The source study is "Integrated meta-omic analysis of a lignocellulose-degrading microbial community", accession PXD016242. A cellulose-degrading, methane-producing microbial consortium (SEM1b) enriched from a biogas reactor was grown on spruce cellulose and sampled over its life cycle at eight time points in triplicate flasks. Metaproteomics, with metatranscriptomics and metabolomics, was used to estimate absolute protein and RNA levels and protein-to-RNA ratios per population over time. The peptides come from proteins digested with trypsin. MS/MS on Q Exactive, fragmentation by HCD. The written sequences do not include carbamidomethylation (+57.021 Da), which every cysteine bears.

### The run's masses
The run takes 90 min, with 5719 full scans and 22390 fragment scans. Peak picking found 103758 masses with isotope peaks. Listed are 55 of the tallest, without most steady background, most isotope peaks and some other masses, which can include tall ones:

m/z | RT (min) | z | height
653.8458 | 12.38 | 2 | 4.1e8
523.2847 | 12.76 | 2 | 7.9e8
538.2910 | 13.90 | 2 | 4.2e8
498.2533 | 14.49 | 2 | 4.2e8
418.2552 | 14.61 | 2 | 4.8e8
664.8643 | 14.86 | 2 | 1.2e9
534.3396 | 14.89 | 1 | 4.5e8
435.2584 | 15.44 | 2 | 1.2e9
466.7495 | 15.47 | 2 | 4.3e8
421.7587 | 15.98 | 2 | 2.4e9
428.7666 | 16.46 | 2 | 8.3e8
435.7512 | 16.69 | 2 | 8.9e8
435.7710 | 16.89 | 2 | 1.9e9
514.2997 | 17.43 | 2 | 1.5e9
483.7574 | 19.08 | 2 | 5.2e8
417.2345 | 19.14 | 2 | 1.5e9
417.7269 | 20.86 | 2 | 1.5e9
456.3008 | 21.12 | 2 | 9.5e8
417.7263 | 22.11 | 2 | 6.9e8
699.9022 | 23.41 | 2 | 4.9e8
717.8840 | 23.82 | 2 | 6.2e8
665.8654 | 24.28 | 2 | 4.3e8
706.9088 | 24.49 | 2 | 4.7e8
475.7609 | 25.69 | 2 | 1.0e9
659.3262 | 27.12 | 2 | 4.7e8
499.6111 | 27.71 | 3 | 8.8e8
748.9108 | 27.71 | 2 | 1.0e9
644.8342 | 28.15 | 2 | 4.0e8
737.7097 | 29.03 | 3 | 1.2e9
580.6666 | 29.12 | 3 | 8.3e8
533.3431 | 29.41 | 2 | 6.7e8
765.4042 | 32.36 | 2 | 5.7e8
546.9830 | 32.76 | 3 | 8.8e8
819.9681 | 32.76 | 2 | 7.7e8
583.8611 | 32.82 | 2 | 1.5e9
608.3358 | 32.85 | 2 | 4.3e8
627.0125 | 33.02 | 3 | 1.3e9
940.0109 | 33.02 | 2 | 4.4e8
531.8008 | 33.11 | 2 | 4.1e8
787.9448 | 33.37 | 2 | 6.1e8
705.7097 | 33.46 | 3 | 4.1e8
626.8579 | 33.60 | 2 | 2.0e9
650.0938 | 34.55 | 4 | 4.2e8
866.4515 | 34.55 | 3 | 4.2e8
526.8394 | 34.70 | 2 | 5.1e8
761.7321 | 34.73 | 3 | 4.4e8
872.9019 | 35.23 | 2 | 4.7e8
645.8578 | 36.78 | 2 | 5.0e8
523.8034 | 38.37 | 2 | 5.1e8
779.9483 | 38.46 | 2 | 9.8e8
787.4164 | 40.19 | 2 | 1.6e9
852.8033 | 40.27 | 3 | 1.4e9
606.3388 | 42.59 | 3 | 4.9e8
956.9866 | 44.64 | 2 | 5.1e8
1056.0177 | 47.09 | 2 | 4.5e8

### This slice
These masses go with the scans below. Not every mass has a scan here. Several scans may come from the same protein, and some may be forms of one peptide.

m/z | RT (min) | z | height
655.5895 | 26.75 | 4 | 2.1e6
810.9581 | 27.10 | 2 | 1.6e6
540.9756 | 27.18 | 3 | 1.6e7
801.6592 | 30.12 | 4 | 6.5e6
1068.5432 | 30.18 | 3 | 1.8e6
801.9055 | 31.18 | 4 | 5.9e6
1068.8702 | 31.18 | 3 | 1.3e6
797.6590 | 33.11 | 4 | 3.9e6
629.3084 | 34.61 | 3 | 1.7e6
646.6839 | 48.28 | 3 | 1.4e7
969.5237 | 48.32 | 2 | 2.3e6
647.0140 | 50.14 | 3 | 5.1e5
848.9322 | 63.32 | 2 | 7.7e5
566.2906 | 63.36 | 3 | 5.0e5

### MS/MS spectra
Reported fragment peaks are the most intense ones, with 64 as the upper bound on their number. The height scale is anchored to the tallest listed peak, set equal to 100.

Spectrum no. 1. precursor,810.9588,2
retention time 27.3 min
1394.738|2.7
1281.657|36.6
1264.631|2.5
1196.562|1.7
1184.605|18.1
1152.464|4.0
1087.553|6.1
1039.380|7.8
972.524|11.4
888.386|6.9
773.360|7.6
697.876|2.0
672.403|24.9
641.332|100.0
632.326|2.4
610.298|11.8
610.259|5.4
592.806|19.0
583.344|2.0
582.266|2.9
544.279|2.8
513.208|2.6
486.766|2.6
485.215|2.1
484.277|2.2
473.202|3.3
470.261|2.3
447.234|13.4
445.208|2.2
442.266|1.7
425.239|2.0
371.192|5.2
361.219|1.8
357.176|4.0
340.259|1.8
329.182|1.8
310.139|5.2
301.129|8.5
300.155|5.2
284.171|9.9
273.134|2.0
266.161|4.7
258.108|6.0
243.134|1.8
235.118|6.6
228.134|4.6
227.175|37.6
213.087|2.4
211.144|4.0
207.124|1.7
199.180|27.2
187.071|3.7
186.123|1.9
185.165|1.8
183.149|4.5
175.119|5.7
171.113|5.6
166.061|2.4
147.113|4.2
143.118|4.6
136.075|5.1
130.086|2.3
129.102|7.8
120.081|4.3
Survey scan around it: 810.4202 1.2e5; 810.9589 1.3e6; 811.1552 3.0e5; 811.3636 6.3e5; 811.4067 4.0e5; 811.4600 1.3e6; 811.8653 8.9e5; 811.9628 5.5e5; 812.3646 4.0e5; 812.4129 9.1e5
Fragment ions:
- 175.119: y1 +R
- 361.219: y3 +SV
- 672.403: y6 +PTL
- 972.524: y8 +YH
- 486.766: y8++
- 1087.553: y9 +D
- 544.279: y9++
- 1184.605: y10 +P
- 592.806: y10++
- 1281.657: y11 +P
- 641.332: y11++
- 1394.738: y12 +I
- 697.876: y12++
- 227.175: b2 +LI
- 340.259: b3 +I
- 1264.631: y11-NH3
- 632.326: y11-H2O++
- 199.180: a2
- 183.149: internal-IP-CO
- 207.124: internal-HP-CO
- 211.144: internal-IP
- 213.087: internal-PD
- 235.118: internal-HP
- 273.134: internal-YH-CO
- 301.129: internal-YH
- 310.139: internal-PPD
- 473.202: internal-PPDY
- 513.208: internal-PDYH
- 610.259: internal-PPDYH
- 136.075: immonium Y
Rank 1: LIIPPDYHPTLSVR
Confidence: 0.99

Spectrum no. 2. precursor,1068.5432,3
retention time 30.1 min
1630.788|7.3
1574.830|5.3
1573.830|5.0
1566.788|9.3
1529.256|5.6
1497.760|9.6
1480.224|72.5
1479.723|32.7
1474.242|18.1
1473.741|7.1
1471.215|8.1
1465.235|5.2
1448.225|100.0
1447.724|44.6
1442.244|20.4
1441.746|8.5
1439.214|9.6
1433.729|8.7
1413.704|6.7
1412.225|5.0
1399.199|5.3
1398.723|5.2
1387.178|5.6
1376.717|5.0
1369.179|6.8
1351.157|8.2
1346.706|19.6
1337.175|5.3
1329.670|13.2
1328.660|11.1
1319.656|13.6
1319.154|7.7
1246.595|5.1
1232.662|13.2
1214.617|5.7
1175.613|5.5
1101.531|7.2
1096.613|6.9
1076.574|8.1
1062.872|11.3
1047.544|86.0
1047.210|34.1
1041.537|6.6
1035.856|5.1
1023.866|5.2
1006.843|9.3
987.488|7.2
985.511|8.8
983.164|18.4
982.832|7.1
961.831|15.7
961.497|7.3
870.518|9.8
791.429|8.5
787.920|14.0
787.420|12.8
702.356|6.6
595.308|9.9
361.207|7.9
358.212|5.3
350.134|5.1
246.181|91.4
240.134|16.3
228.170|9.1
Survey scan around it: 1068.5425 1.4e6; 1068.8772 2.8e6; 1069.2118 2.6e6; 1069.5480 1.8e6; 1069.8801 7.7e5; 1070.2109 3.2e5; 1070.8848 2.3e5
Fragment ions:
- 246.181: y2 +VK
- 361.207: y3 +D
- 595.308: y5 +SF
- 791.429: y7 +PV
- 1076.574: y9 +ER
- 1232.662: y11 +GV
- 1346.706: y12 +N
- 1573.830: y14 +NL
- 787.420: y14++
- 1473.741: y26++
- 982.832: y26+++
- 870.518: b8
- 1096.613: b10 +PE
- 1630.788: b15
- 1479.723: b27++
- 1529.256: b28++ +V
- 228.170: y2-H2O
- 1329.670: y12-NH3
- 1441.746: y26-CH4SO++
- 1465.235: y26-NH3++
- 240.134: b3-H2O
- 1497.760: b14-H2O
- 1566.788: b15-CH4SO
- 1413.704: b26-NH3++
- 1471.215: b27-NH3++
- 1047.210: precursor-CH4SO+++
- 1062.872: precursor-NH3+++
- 350.134: internal-SFD
- 358.212: internal-PLF
- 787.920: y14++ M+1
- 983.164: y26+++ M+1
- 1047.544: precursor-CH4SO+++ M+1
- 1442.244: y26-CH4SO++ M+1
- 1474.242: y26++ M+1
- 1480.224: b27++ M+1
- 1574.830: y14 M+1
Rank 1: VSAPLFVRPETGM[Oxidation]NDNLNGVERPVSFDVK
Confidence: 0.90

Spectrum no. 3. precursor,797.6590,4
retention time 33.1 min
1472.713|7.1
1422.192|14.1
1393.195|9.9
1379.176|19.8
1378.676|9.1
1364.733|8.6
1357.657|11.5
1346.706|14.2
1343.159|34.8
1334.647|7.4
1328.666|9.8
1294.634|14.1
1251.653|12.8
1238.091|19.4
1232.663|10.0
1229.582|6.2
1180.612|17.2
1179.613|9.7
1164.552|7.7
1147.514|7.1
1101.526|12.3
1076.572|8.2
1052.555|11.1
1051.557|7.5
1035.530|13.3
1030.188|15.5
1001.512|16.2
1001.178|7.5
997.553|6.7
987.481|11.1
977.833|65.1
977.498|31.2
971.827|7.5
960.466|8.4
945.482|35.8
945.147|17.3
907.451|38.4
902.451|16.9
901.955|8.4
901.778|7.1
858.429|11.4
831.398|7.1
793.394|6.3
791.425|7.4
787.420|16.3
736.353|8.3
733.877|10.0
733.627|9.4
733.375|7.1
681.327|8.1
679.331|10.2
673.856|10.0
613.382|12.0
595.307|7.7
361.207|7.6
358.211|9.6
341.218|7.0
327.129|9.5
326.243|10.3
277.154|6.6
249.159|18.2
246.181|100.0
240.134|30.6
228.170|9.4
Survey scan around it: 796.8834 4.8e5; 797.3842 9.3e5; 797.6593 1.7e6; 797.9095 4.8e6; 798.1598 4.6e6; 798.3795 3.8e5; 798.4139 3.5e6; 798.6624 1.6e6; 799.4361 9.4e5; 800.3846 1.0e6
Against scan 2, this peptide measures about 16.00 Da lighter. Shared peaks include scan 2's y2, y3, y5, y7, y9, y11, y12 and y14++. Shifted by that mass, divided by the ion's charge: scan 2's y26+++ to 977.498.
Fragment ions:
- 246.181: y2 +VK
- 361.207: y3 +D
- 595.307: y5 +SF
- 791.425: y7 +PV
- 1076.572: y9 +ER
- 1232.663: y11 +GV
- 1346.706: y12 +N
- 673.856: y12++
- 787.420: y14++ +NL
- 901.955: y16++ +ND
- 858.429: y23+++
- 907.451: y24+++ +F
- 945.147: y25+++ +L
- 977.498: y26+++ +P
- 733.375: y26++++
- 1001.178: y27+++ +A
- 1030.188: y28+++ +S
- 228.170: y2-H2O
- 987.481: y18-NH3++
- 240.134: b3-H2O
- 358.211: internal-PLF
- 613.382: internal-PLFVR
- 733.627: y26++++ M+1
- 733.877: y26++++ M+2
- 902.451: y16++ M+1
- 945.482: y25+++ M+1
- 977.833: y26+++ M+1
- 1001.512: y27+++ M+1
Rank 1: VSAPLFVRPETGMNDNLNGVERPVSFDVK
Confidence: 0.99

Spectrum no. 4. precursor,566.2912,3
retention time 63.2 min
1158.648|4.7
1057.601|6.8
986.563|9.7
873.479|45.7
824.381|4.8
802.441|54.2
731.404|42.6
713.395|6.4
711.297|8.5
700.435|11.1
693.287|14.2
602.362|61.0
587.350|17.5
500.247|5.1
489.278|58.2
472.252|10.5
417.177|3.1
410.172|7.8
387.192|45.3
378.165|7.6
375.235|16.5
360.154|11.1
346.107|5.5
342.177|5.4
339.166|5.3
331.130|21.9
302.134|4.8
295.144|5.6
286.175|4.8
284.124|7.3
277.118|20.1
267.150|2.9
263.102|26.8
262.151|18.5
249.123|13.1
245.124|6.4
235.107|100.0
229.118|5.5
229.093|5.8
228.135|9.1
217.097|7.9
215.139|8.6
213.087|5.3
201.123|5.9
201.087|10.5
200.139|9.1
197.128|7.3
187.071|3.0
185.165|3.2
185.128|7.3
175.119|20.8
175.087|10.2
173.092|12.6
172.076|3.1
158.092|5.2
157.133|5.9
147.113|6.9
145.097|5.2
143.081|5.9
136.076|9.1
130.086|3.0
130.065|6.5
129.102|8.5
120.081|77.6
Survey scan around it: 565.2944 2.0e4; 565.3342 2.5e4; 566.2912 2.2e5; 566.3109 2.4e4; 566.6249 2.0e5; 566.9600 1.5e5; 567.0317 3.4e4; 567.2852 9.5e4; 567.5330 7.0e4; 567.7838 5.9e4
Fragment ions:
- 175.119: y1 +R
- 262.151: y2 +S
- 375.235: y3 +L
- 489.278: y4 +N
- 602.362: y5 +L
- 731.404: y6 +E
- 802.441: y7 +A
- 873.479: y8 +A
- 986.563: y9 +L
- 1057.601: y10 +A
- 1158.648: y11 +T
- 263.102: b2 +DF
- 410.172: b3 +F
- 711.297: b6 +ETA
- 824.381: b7 +L
- 158.092: y1-NH3
- 245.124: y2-NH3
- 472.252: y4-NH3
- 713.395: y6-H2O
- 693.287: b6-H2O
- 235.107: a2
- 143.081: internal-AA
- 145.097: internal-TA-CO
- 157.133: internal-AL-CO
- 173.092: internal-TA
- 185.128: internal-AL
- 200.139: internal-LN-CO
- 201.087: internal-AE
- 201.123: internal-LS
- 228.135: internal-LN
- 249.123: internal-FE-CO
- 267.150: internal-FF-CO
- 277.118: internal-FE
- 284.124: internal-ETA-H2O
- 286.175: internal-TAL
- 295.144: internal-FF
- 302.134: internal-ETA
- 360.154: internal-FET-H2O
- 378.165: internal-FET
- 120.081: immonium F
Rank 1: DFFETALAAELNLSR
Confidence: 0.99

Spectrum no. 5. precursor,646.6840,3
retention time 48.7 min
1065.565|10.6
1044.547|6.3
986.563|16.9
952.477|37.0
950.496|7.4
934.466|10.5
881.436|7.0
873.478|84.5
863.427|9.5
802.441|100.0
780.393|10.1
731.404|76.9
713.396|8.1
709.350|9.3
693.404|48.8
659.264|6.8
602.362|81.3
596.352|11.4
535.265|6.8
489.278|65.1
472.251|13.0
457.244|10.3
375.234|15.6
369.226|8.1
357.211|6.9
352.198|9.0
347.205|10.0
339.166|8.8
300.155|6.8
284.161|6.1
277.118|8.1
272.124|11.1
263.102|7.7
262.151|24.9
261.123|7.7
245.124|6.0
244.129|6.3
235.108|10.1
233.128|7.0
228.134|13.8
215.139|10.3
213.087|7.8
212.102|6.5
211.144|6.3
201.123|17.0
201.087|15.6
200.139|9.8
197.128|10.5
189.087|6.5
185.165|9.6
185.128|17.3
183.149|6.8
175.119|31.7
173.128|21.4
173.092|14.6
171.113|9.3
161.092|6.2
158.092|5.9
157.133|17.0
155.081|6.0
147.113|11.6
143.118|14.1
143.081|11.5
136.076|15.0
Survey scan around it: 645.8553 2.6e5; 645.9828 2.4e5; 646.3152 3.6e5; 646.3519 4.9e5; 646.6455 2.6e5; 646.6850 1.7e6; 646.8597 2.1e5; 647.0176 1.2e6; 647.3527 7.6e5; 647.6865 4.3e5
Relative to scan 4, this peptide measures about 241.18 Da heavier. Recurring here: that scan's y2, y3, y4, y5, y6, y7, y8 and y9. Moved by the same mass: scan 4's b6 to 952.477 (b8 here), b7 to 1065.565 (b9 here).
Fragment ions:
- 175.119: y1 +R
- 262.151: y2 +S
- 375.234: y3 +L
- 489.278: y4 +N
- 602.362: y5 +L
- 731.404: y6 +E
- 802.441: y7 +A
- 873.478: y8 +A
- 986.563: y9 +L
- 357.211: b3 +IKD
- 780.393: b6 +FFE
- 881.436: b7 +T
- 952.477: b8 +A
- 1065.565: b9 +L
- 158.092: y1-NH3
- 245.124: y2-NH3
- 472.251: y4-NH3
- 713.396: y6-H2O
- 244.129: b4-NH3++
- 863.427: b7-H2O
- 934.466: b8-H2O
- 143.081: internal-AA
- 155.081: internal-TA-H2O
- 157.133: internal-AL-CO
- 173.092: internal-TA
- 173.128: internal-LS-CO
- 185.128: internal-AL
- 200.139: internal-LN-CO
- 201.087: internal-AE
- 201.123: internal-LS
- 228.134: internal-LN
- 235.108: internal-DF-CO
- 263.102: internal-DF
- 272.124: internal-AAE
- 277.118: internal-FE
Rank 1: IKDFFETALAAELNLSR
Confidence: 0.99

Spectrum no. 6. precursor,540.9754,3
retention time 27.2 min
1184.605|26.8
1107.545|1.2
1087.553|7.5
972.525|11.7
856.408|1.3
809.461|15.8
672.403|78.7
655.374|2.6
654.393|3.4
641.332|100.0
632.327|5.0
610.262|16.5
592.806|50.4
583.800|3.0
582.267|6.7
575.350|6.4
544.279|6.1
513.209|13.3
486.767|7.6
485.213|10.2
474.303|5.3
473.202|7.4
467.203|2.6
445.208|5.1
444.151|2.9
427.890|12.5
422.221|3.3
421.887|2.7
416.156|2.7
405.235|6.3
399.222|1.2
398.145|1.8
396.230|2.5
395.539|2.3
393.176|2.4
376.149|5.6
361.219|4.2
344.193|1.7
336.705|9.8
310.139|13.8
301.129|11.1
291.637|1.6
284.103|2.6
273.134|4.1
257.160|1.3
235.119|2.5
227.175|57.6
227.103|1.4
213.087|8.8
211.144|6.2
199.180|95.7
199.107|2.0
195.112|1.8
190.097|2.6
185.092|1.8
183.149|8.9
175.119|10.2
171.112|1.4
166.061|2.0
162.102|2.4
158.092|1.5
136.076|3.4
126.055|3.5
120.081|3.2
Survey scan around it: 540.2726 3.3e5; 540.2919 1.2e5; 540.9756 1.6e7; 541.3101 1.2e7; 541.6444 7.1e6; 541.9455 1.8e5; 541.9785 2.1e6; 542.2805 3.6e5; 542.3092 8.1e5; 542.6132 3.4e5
The same neutral mass as scan 1, in a different charge state and at about the same time. Recurring here: that scan's y6, y8, y8++, y9, y9++, y10, y10++ and y11++.
Fragment ions:
- 175.119: y1 +R
- 361.219: y3 +SV
- 474.303: y4 +L
- 575.350: y5 +T
- 672.403: y6 +P
- 336.705: y6++
- 809.461: y7 +H
- 405.235: y7++
- 972.525: y8 +Y
- 486.767: y8++
- 1087.553: y9 +D
- 544.279: y9++
- 1184.605: y10 +P
- 592.806: y10++
- 641.332: y11++ +P
- 427.890: y11+++
- 227.175: b2 +LI
- 158.092: y1-NH3
- 257.160: y2-NH3
- 344.193: y3-NH3
- 654.393: y6-H2O
- 655.374: y6-NH3
- 396.230: y7-H2O++
- 583.800: y10-H2O++
- 632.327: y11-H2O++
- 199.180: a2
- 171.112: internal-PT-CO
- 183.149: internal-IP-CO
- 185.092: internal-PD-CO
- 195.112: internal-PP
- 199.107: internal-PT
- 211.144: internal-IP
- 213.087: internal-PD
- 235.119: internal-HP
- 273.134: internal-YH-CO
- 301.129: internal-YH
- 310.139: internal-PPD
- 376.149: internal-PDY
- 399.222: internal-PTLS
- 416.156: internal-DYH
- 473.202: internal-PPDY
- 513.209: internal-PDYH
- 610.262: internal-PPDYH
- 136.076: immonium Y
Rank 1: LIIPPDYHPTLSVR
Confidence: 0.99

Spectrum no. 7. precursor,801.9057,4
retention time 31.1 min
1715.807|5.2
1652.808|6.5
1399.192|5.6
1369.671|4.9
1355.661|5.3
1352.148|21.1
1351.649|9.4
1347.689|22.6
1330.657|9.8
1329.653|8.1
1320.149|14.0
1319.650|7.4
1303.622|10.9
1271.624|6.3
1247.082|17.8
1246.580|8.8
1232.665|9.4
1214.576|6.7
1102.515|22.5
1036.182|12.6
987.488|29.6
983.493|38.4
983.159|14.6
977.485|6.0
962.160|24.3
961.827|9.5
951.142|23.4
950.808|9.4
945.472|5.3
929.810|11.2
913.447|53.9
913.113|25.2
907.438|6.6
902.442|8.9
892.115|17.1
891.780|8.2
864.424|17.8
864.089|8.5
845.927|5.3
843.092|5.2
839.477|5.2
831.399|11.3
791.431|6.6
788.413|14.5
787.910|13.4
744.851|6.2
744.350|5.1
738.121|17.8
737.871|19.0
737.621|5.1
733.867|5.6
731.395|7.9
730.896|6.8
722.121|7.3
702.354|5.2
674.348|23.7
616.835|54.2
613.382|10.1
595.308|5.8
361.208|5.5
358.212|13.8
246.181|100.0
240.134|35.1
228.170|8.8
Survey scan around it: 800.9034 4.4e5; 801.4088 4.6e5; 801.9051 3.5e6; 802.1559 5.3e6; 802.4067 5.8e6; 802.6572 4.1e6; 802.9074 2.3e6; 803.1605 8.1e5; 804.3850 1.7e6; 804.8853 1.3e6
Compared with scan 2, this peptide measures about 0.99 Da heavier. Shared peaks include scan 2's y2, y3, y5, y7 and y11. Moved by the same mass, divided by the ion's charge: scan 2's y12 to 1347.689, y14++ to 787.910, y26+++ to 983.159.
Fragment ions:
- 246.181: y2 +VK
- 361.208: y3 +D
- 595.308: y5 +SF
- 791.431: y7 +PV
- 1232.665: y11
- 616.835: y11++
- 1347.689: y12 +N[Deamidated]
- 674.348: y12++
- 730.896: y13++ +L
- 787.910: y14++ +N
- 902.442: y16++ +ND
- 864.089: y23+++
- 913.113: y24+++ +F
- 950.808: y25+++ +L
- 983.159: y26+++ +P
- 737.621: y26++++
- 228.170: y2-H2O
- 1330.657: y12-NH3
- 240.134: b3-H2O
- 358.212: internal-PLF
- 613.382: internal-PLFVR
- 731.395: y13++ M+1
- 788.413: y14++ M+1
- 864.424: y23+++ M+1
- 913.447: y24+++ M+1
- 951.142: y25+++ M+1
- 983.493: y26+++ M+1
Rank 1: VSAPLFVRPETGM[Oxidation]NDNLN[Deamidated]GVERPVSFDVK
Confidence: 0.85

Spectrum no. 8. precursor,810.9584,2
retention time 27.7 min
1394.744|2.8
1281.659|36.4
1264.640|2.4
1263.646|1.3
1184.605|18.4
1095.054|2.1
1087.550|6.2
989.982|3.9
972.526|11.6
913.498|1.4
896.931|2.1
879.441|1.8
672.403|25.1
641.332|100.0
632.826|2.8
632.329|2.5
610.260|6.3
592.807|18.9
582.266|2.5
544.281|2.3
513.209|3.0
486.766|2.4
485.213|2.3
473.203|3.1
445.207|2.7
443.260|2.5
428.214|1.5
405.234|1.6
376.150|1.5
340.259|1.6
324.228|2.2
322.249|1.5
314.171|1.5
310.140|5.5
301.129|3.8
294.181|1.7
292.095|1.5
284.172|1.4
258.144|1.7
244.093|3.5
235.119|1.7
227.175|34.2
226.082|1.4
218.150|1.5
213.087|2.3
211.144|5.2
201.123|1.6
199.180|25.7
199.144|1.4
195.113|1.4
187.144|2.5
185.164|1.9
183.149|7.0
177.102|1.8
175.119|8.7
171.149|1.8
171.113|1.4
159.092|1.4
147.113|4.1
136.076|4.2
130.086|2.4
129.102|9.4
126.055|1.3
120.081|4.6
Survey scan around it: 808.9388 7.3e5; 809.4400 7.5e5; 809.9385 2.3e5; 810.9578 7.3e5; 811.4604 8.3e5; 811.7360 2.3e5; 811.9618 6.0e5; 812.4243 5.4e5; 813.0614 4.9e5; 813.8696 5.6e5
Same precursor as scan 1 and at about the same time. Shared peaks include that scan's y8++, y9, y9++, y10, y10++, y11, y11++ and y12.
Fragment ions:
- 175.119: y1 +R
- 672.403: y6
- 405.234: y7++ +H
- 972.526: y8 +Y
- 486.766: y8++
- 1087.550: y9 +D
- 544.281: y9++
- 1184.605: y10 +P
- 592.807: y10++
- 1281.659: y11 +P
- 641.332: y11++
- 1394.744: y12 +I
- 227.175: b2 +LI
- 340.259: b3 +I
- 1263.646: y11-H2O
- 1264.640: y11-NH3
- 632.329: y11-H2O++
- 322.249: b3-H2O
- 199.180: a2
- 183.149: internal-IP-CO
- 195.113: internal-PP
- 201.123: internal-LS
- 211.144: internal-IP
- 213.087: internal-PD
- 235.119: internal-HP
- 301.129: internal-YH
- 310.140: internal-PPD
- 324.228: internal-IIP
- 376.150: internal-PDY
- 473.203: internal-PPDY
- 513.209: internal-PDYH
- 610.260: internal-PPDYH
- 136.076: immonium Y
- 632.826: y11-H2O++ M+1
Rank 1: LIIPPDYHPTLSVR
Confidence: 0.99

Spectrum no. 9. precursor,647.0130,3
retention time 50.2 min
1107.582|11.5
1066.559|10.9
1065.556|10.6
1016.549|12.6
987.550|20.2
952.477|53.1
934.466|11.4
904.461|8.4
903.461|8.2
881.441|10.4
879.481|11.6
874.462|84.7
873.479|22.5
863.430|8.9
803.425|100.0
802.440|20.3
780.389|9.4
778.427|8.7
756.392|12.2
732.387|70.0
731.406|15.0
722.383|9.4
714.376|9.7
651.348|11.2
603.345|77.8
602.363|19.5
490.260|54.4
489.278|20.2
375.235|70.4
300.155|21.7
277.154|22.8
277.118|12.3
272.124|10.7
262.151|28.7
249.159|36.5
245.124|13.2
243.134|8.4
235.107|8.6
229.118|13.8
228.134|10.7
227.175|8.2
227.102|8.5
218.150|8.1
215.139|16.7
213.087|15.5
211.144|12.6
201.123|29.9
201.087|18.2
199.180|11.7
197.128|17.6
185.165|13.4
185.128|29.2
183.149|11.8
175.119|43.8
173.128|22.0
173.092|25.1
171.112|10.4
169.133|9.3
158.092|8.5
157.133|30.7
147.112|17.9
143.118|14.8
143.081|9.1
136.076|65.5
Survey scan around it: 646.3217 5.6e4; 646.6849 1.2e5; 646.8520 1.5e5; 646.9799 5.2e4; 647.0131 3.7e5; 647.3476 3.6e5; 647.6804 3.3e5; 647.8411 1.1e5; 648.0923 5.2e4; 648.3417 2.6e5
Compared with scan 5, the neutral mass is about 0.99 Da heavier. The peaks in common include that scan's b6, b7, b8, b9, y1, y2 and y3. Moved by the same mass: that scan's y4 to 490.260, y5 to 603.345, y6 to 732.387, y7 to 803.425, y8 to 874.462.
Fragment ions:
- 175.119: y1 +R
- 262.151: y2 +S
- 375.235: y3 +L
- 490.260: y4 +N[Deamidated]
- 603.345: y5 +L
- 732.387: y6 +E
- 803.425: y7 +A
- 874.462: y8 +A
- 987.550: y9 +L
- 651.348: b5
- 780.389: b6 +E
- 881.441: b7 +T
- 952.477: b8 +A
- 1065.556: b9 +L
- 158.092: y1-NH3
- 245.124: y2-NH3
- 714.376: y6-H2O
- 904.461: y16-H2O++
- 863.430: b7-H2O
- 934.466: b8-H2O
- 143.081: internal-AA
- 157.133: internal-AL-CO
- 173.092: internal-TA
- 173.128: internal-LS-CO
- 185.128: internal-AL
- 201.087: internal-AE
- 201.123: internal-LS
- 215.139: internal-EL-CO
- 229.118: internal-LN[Deamidated]
- 243.134: internal-EL
- 272.124: internal-AAE
- 277.118: internal-FE
- 1066.559: b9 M+1
Rank 1: IKDFFETALAAELN[Deamidated]LSR
Confidence: 0.98

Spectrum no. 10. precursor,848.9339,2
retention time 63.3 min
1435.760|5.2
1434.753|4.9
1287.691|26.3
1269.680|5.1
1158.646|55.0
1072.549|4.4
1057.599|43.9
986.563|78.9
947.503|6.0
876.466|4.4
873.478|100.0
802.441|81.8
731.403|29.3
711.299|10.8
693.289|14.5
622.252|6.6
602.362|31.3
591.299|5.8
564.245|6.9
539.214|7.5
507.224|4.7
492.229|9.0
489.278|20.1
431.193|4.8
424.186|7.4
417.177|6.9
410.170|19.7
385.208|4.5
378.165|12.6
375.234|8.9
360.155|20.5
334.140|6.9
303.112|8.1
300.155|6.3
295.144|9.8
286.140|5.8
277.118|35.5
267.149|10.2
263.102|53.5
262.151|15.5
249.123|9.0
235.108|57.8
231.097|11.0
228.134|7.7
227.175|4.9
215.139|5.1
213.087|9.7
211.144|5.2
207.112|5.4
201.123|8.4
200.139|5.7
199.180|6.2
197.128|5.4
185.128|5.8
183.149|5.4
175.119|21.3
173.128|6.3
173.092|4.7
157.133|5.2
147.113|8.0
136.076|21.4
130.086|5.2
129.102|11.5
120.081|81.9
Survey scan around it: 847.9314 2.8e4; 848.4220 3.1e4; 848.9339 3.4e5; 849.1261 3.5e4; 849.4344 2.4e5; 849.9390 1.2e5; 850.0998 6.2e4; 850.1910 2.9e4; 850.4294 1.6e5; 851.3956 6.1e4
Same neutral mass as scan 4, at another charge and at about the same time. Shared peaks include that scan's y4, y5, y6, y7, y8, y9, y10 and y11.
Fragment ions:
- 175.119: y1 +R
- 262.151: y2 +S
- 375.234: y3 +L
- 489.278: y4 +N
- 602.362: y5 +L
- 731.403: y6 +E
- 802.441: y7 +A
- 873.478: y8 +A
- 986.563: y9 +L
- 1057.599: y10 +A
- 1158.646: y11 +T
- 1287.691: y12 +E
- 1434.753: y13 +F
- 263.102: b2 +DF
- 410.170: b3 +F
- 539.214: b4 +E
- 711.299: b6 +TA
- 1269.680: y12-H2O
- 622.252: b5-H2O
- 693.289: b6-H2O
- 235.108: a2
- 157.133: internal-AL-CO
- 173.092: internal-TA
- 173.128: internal-LS-CO
- 185.128: internal-AL
- 200.139: internal-LN-CO
- 201.123: internal-LS
- 213.087: internal-ET-H2O
- 228.134: internal-LN
- 231.097: internal-ET
- 249.123: internal-FE-CO
- 267.149: internal-FF-CO
- 277.118: internal-FE
- 295.144: internal-FF
- 360.155: internal-FET-H2O
- 378.165: internal-FET
- 385.208: internal-LAAE
- 424.186: internal-FFE
- 120.081: immonium F
- 1435.760: y13 M+1
Rank 1: DFFETALAAELNLSR
Confidence: 0.99

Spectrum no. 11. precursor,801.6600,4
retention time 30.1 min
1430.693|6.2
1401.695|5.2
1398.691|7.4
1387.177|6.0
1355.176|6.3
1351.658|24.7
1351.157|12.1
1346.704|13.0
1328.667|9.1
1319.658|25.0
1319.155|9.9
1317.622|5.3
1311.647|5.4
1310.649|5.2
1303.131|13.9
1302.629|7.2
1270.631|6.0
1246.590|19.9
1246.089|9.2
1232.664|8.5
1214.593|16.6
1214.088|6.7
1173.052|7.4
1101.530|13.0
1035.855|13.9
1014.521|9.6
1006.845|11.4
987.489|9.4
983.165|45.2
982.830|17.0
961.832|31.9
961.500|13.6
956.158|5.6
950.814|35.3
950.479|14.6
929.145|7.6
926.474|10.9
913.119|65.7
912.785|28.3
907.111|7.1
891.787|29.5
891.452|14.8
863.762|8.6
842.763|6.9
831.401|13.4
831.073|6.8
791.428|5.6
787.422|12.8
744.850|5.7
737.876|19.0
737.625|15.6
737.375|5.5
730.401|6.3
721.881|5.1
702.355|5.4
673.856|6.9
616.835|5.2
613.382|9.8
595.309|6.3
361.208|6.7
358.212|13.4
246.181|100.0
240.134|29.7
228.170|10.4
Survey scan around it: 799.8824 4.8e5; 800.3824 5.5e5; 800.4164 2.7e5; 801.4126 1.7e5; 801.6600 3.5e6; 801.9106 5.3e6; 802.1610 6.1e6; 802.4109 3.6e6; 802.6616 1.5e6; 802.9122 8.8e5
Same neutral mass as scan 2, at another charge and at about the same time. Recurring here: scan 2's y2, y3, y5, y7, y11, y12, y14++ and y26+++.
Fragment ions:
- 246.181: y2 +VK
- 361.208: y3 +D
- 595.309: y5 +SF
- 791.428: y7 +PV
- 1232.664: y11
- 616.835: y11++
- 1346.704: y12 +N
- 673.856: y12++
- 730.401: y13++ +L
- 787.422: y14++ +N
- 863.762: y23+++
- 912.785: y24+++ +F
- 950.479: y25+++ +L
- 982.830: y26+++ +P
- 737.375: y26++++
- 228.170: y2-H2O
- 721.881: y13-NH3++
- 240.134: b3-H2O
- 358.212: internal-PLF
- 613.382: internal-PLFVR
- 737.625: y26++++ M+1
- 737.876: y26++++ M+2
- 913.119: y24+++ M+1
- 950.814: y25+++ M+1
- 983.165: y26+++ M+1
Rank 1: VSAPLFVRPETGM[Oxidation]NDNLNGVERPVSFDVK
Confidence: 0.90

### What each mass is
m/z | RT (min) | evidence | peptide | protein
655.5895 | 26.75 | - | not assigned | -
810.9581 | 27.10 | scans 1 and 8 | LIIPPDYHPTLSVR | asnA
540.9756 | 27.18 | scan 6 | LIIPPDYHPTLSVR | asnA
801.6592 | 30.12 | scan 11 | VSAPLFVRPETGM[Oxidation]NDNLNGVERPVSFDVK | asnA
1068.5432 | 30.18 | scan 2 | VSAPLFVRPETGM[Oxidation]NDNLNGVERPVSFDVK | asnA
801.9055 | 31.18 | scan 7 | VSAPLFVRPETGM[Oxidation]NDNLN[Deamidated]GVERPVSFDVK | asnA
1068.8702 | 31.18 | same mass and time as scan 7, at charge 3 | VSAPLFVRPETGM[Oxidation]NDNLN[Deamidated]GVERPVSFDVK | asnA
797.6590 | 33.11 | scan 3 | VSAPLFVRPETGMNDNLNGVERPVSFDVK | asnA
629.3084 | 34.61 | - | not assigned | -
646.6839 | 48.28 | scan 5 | IKDFFETALAAELNLSR | asnA
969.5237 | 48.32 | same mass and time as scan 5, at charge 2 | IKDFFETALAAELNLSR | asnA
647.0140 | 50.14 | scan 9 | IKDFFETALAAELN[Deamidated]LSR | asnA
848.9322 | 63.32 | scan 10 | DFFETALAAELNLSR | asnA
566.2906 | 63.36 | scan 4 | DFFETALAAELNLSR | asnA

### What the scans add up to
- Scans 1, 2, 3, 4, 5, 6, 7, 8, 9, 10 and 11: 4 peptides of Aspartate--ammonia ligase (asnA, A3DBI1, Acetivibrio thermocellus). These scans cover residues 8-21 and 30-75 of its 340 residues.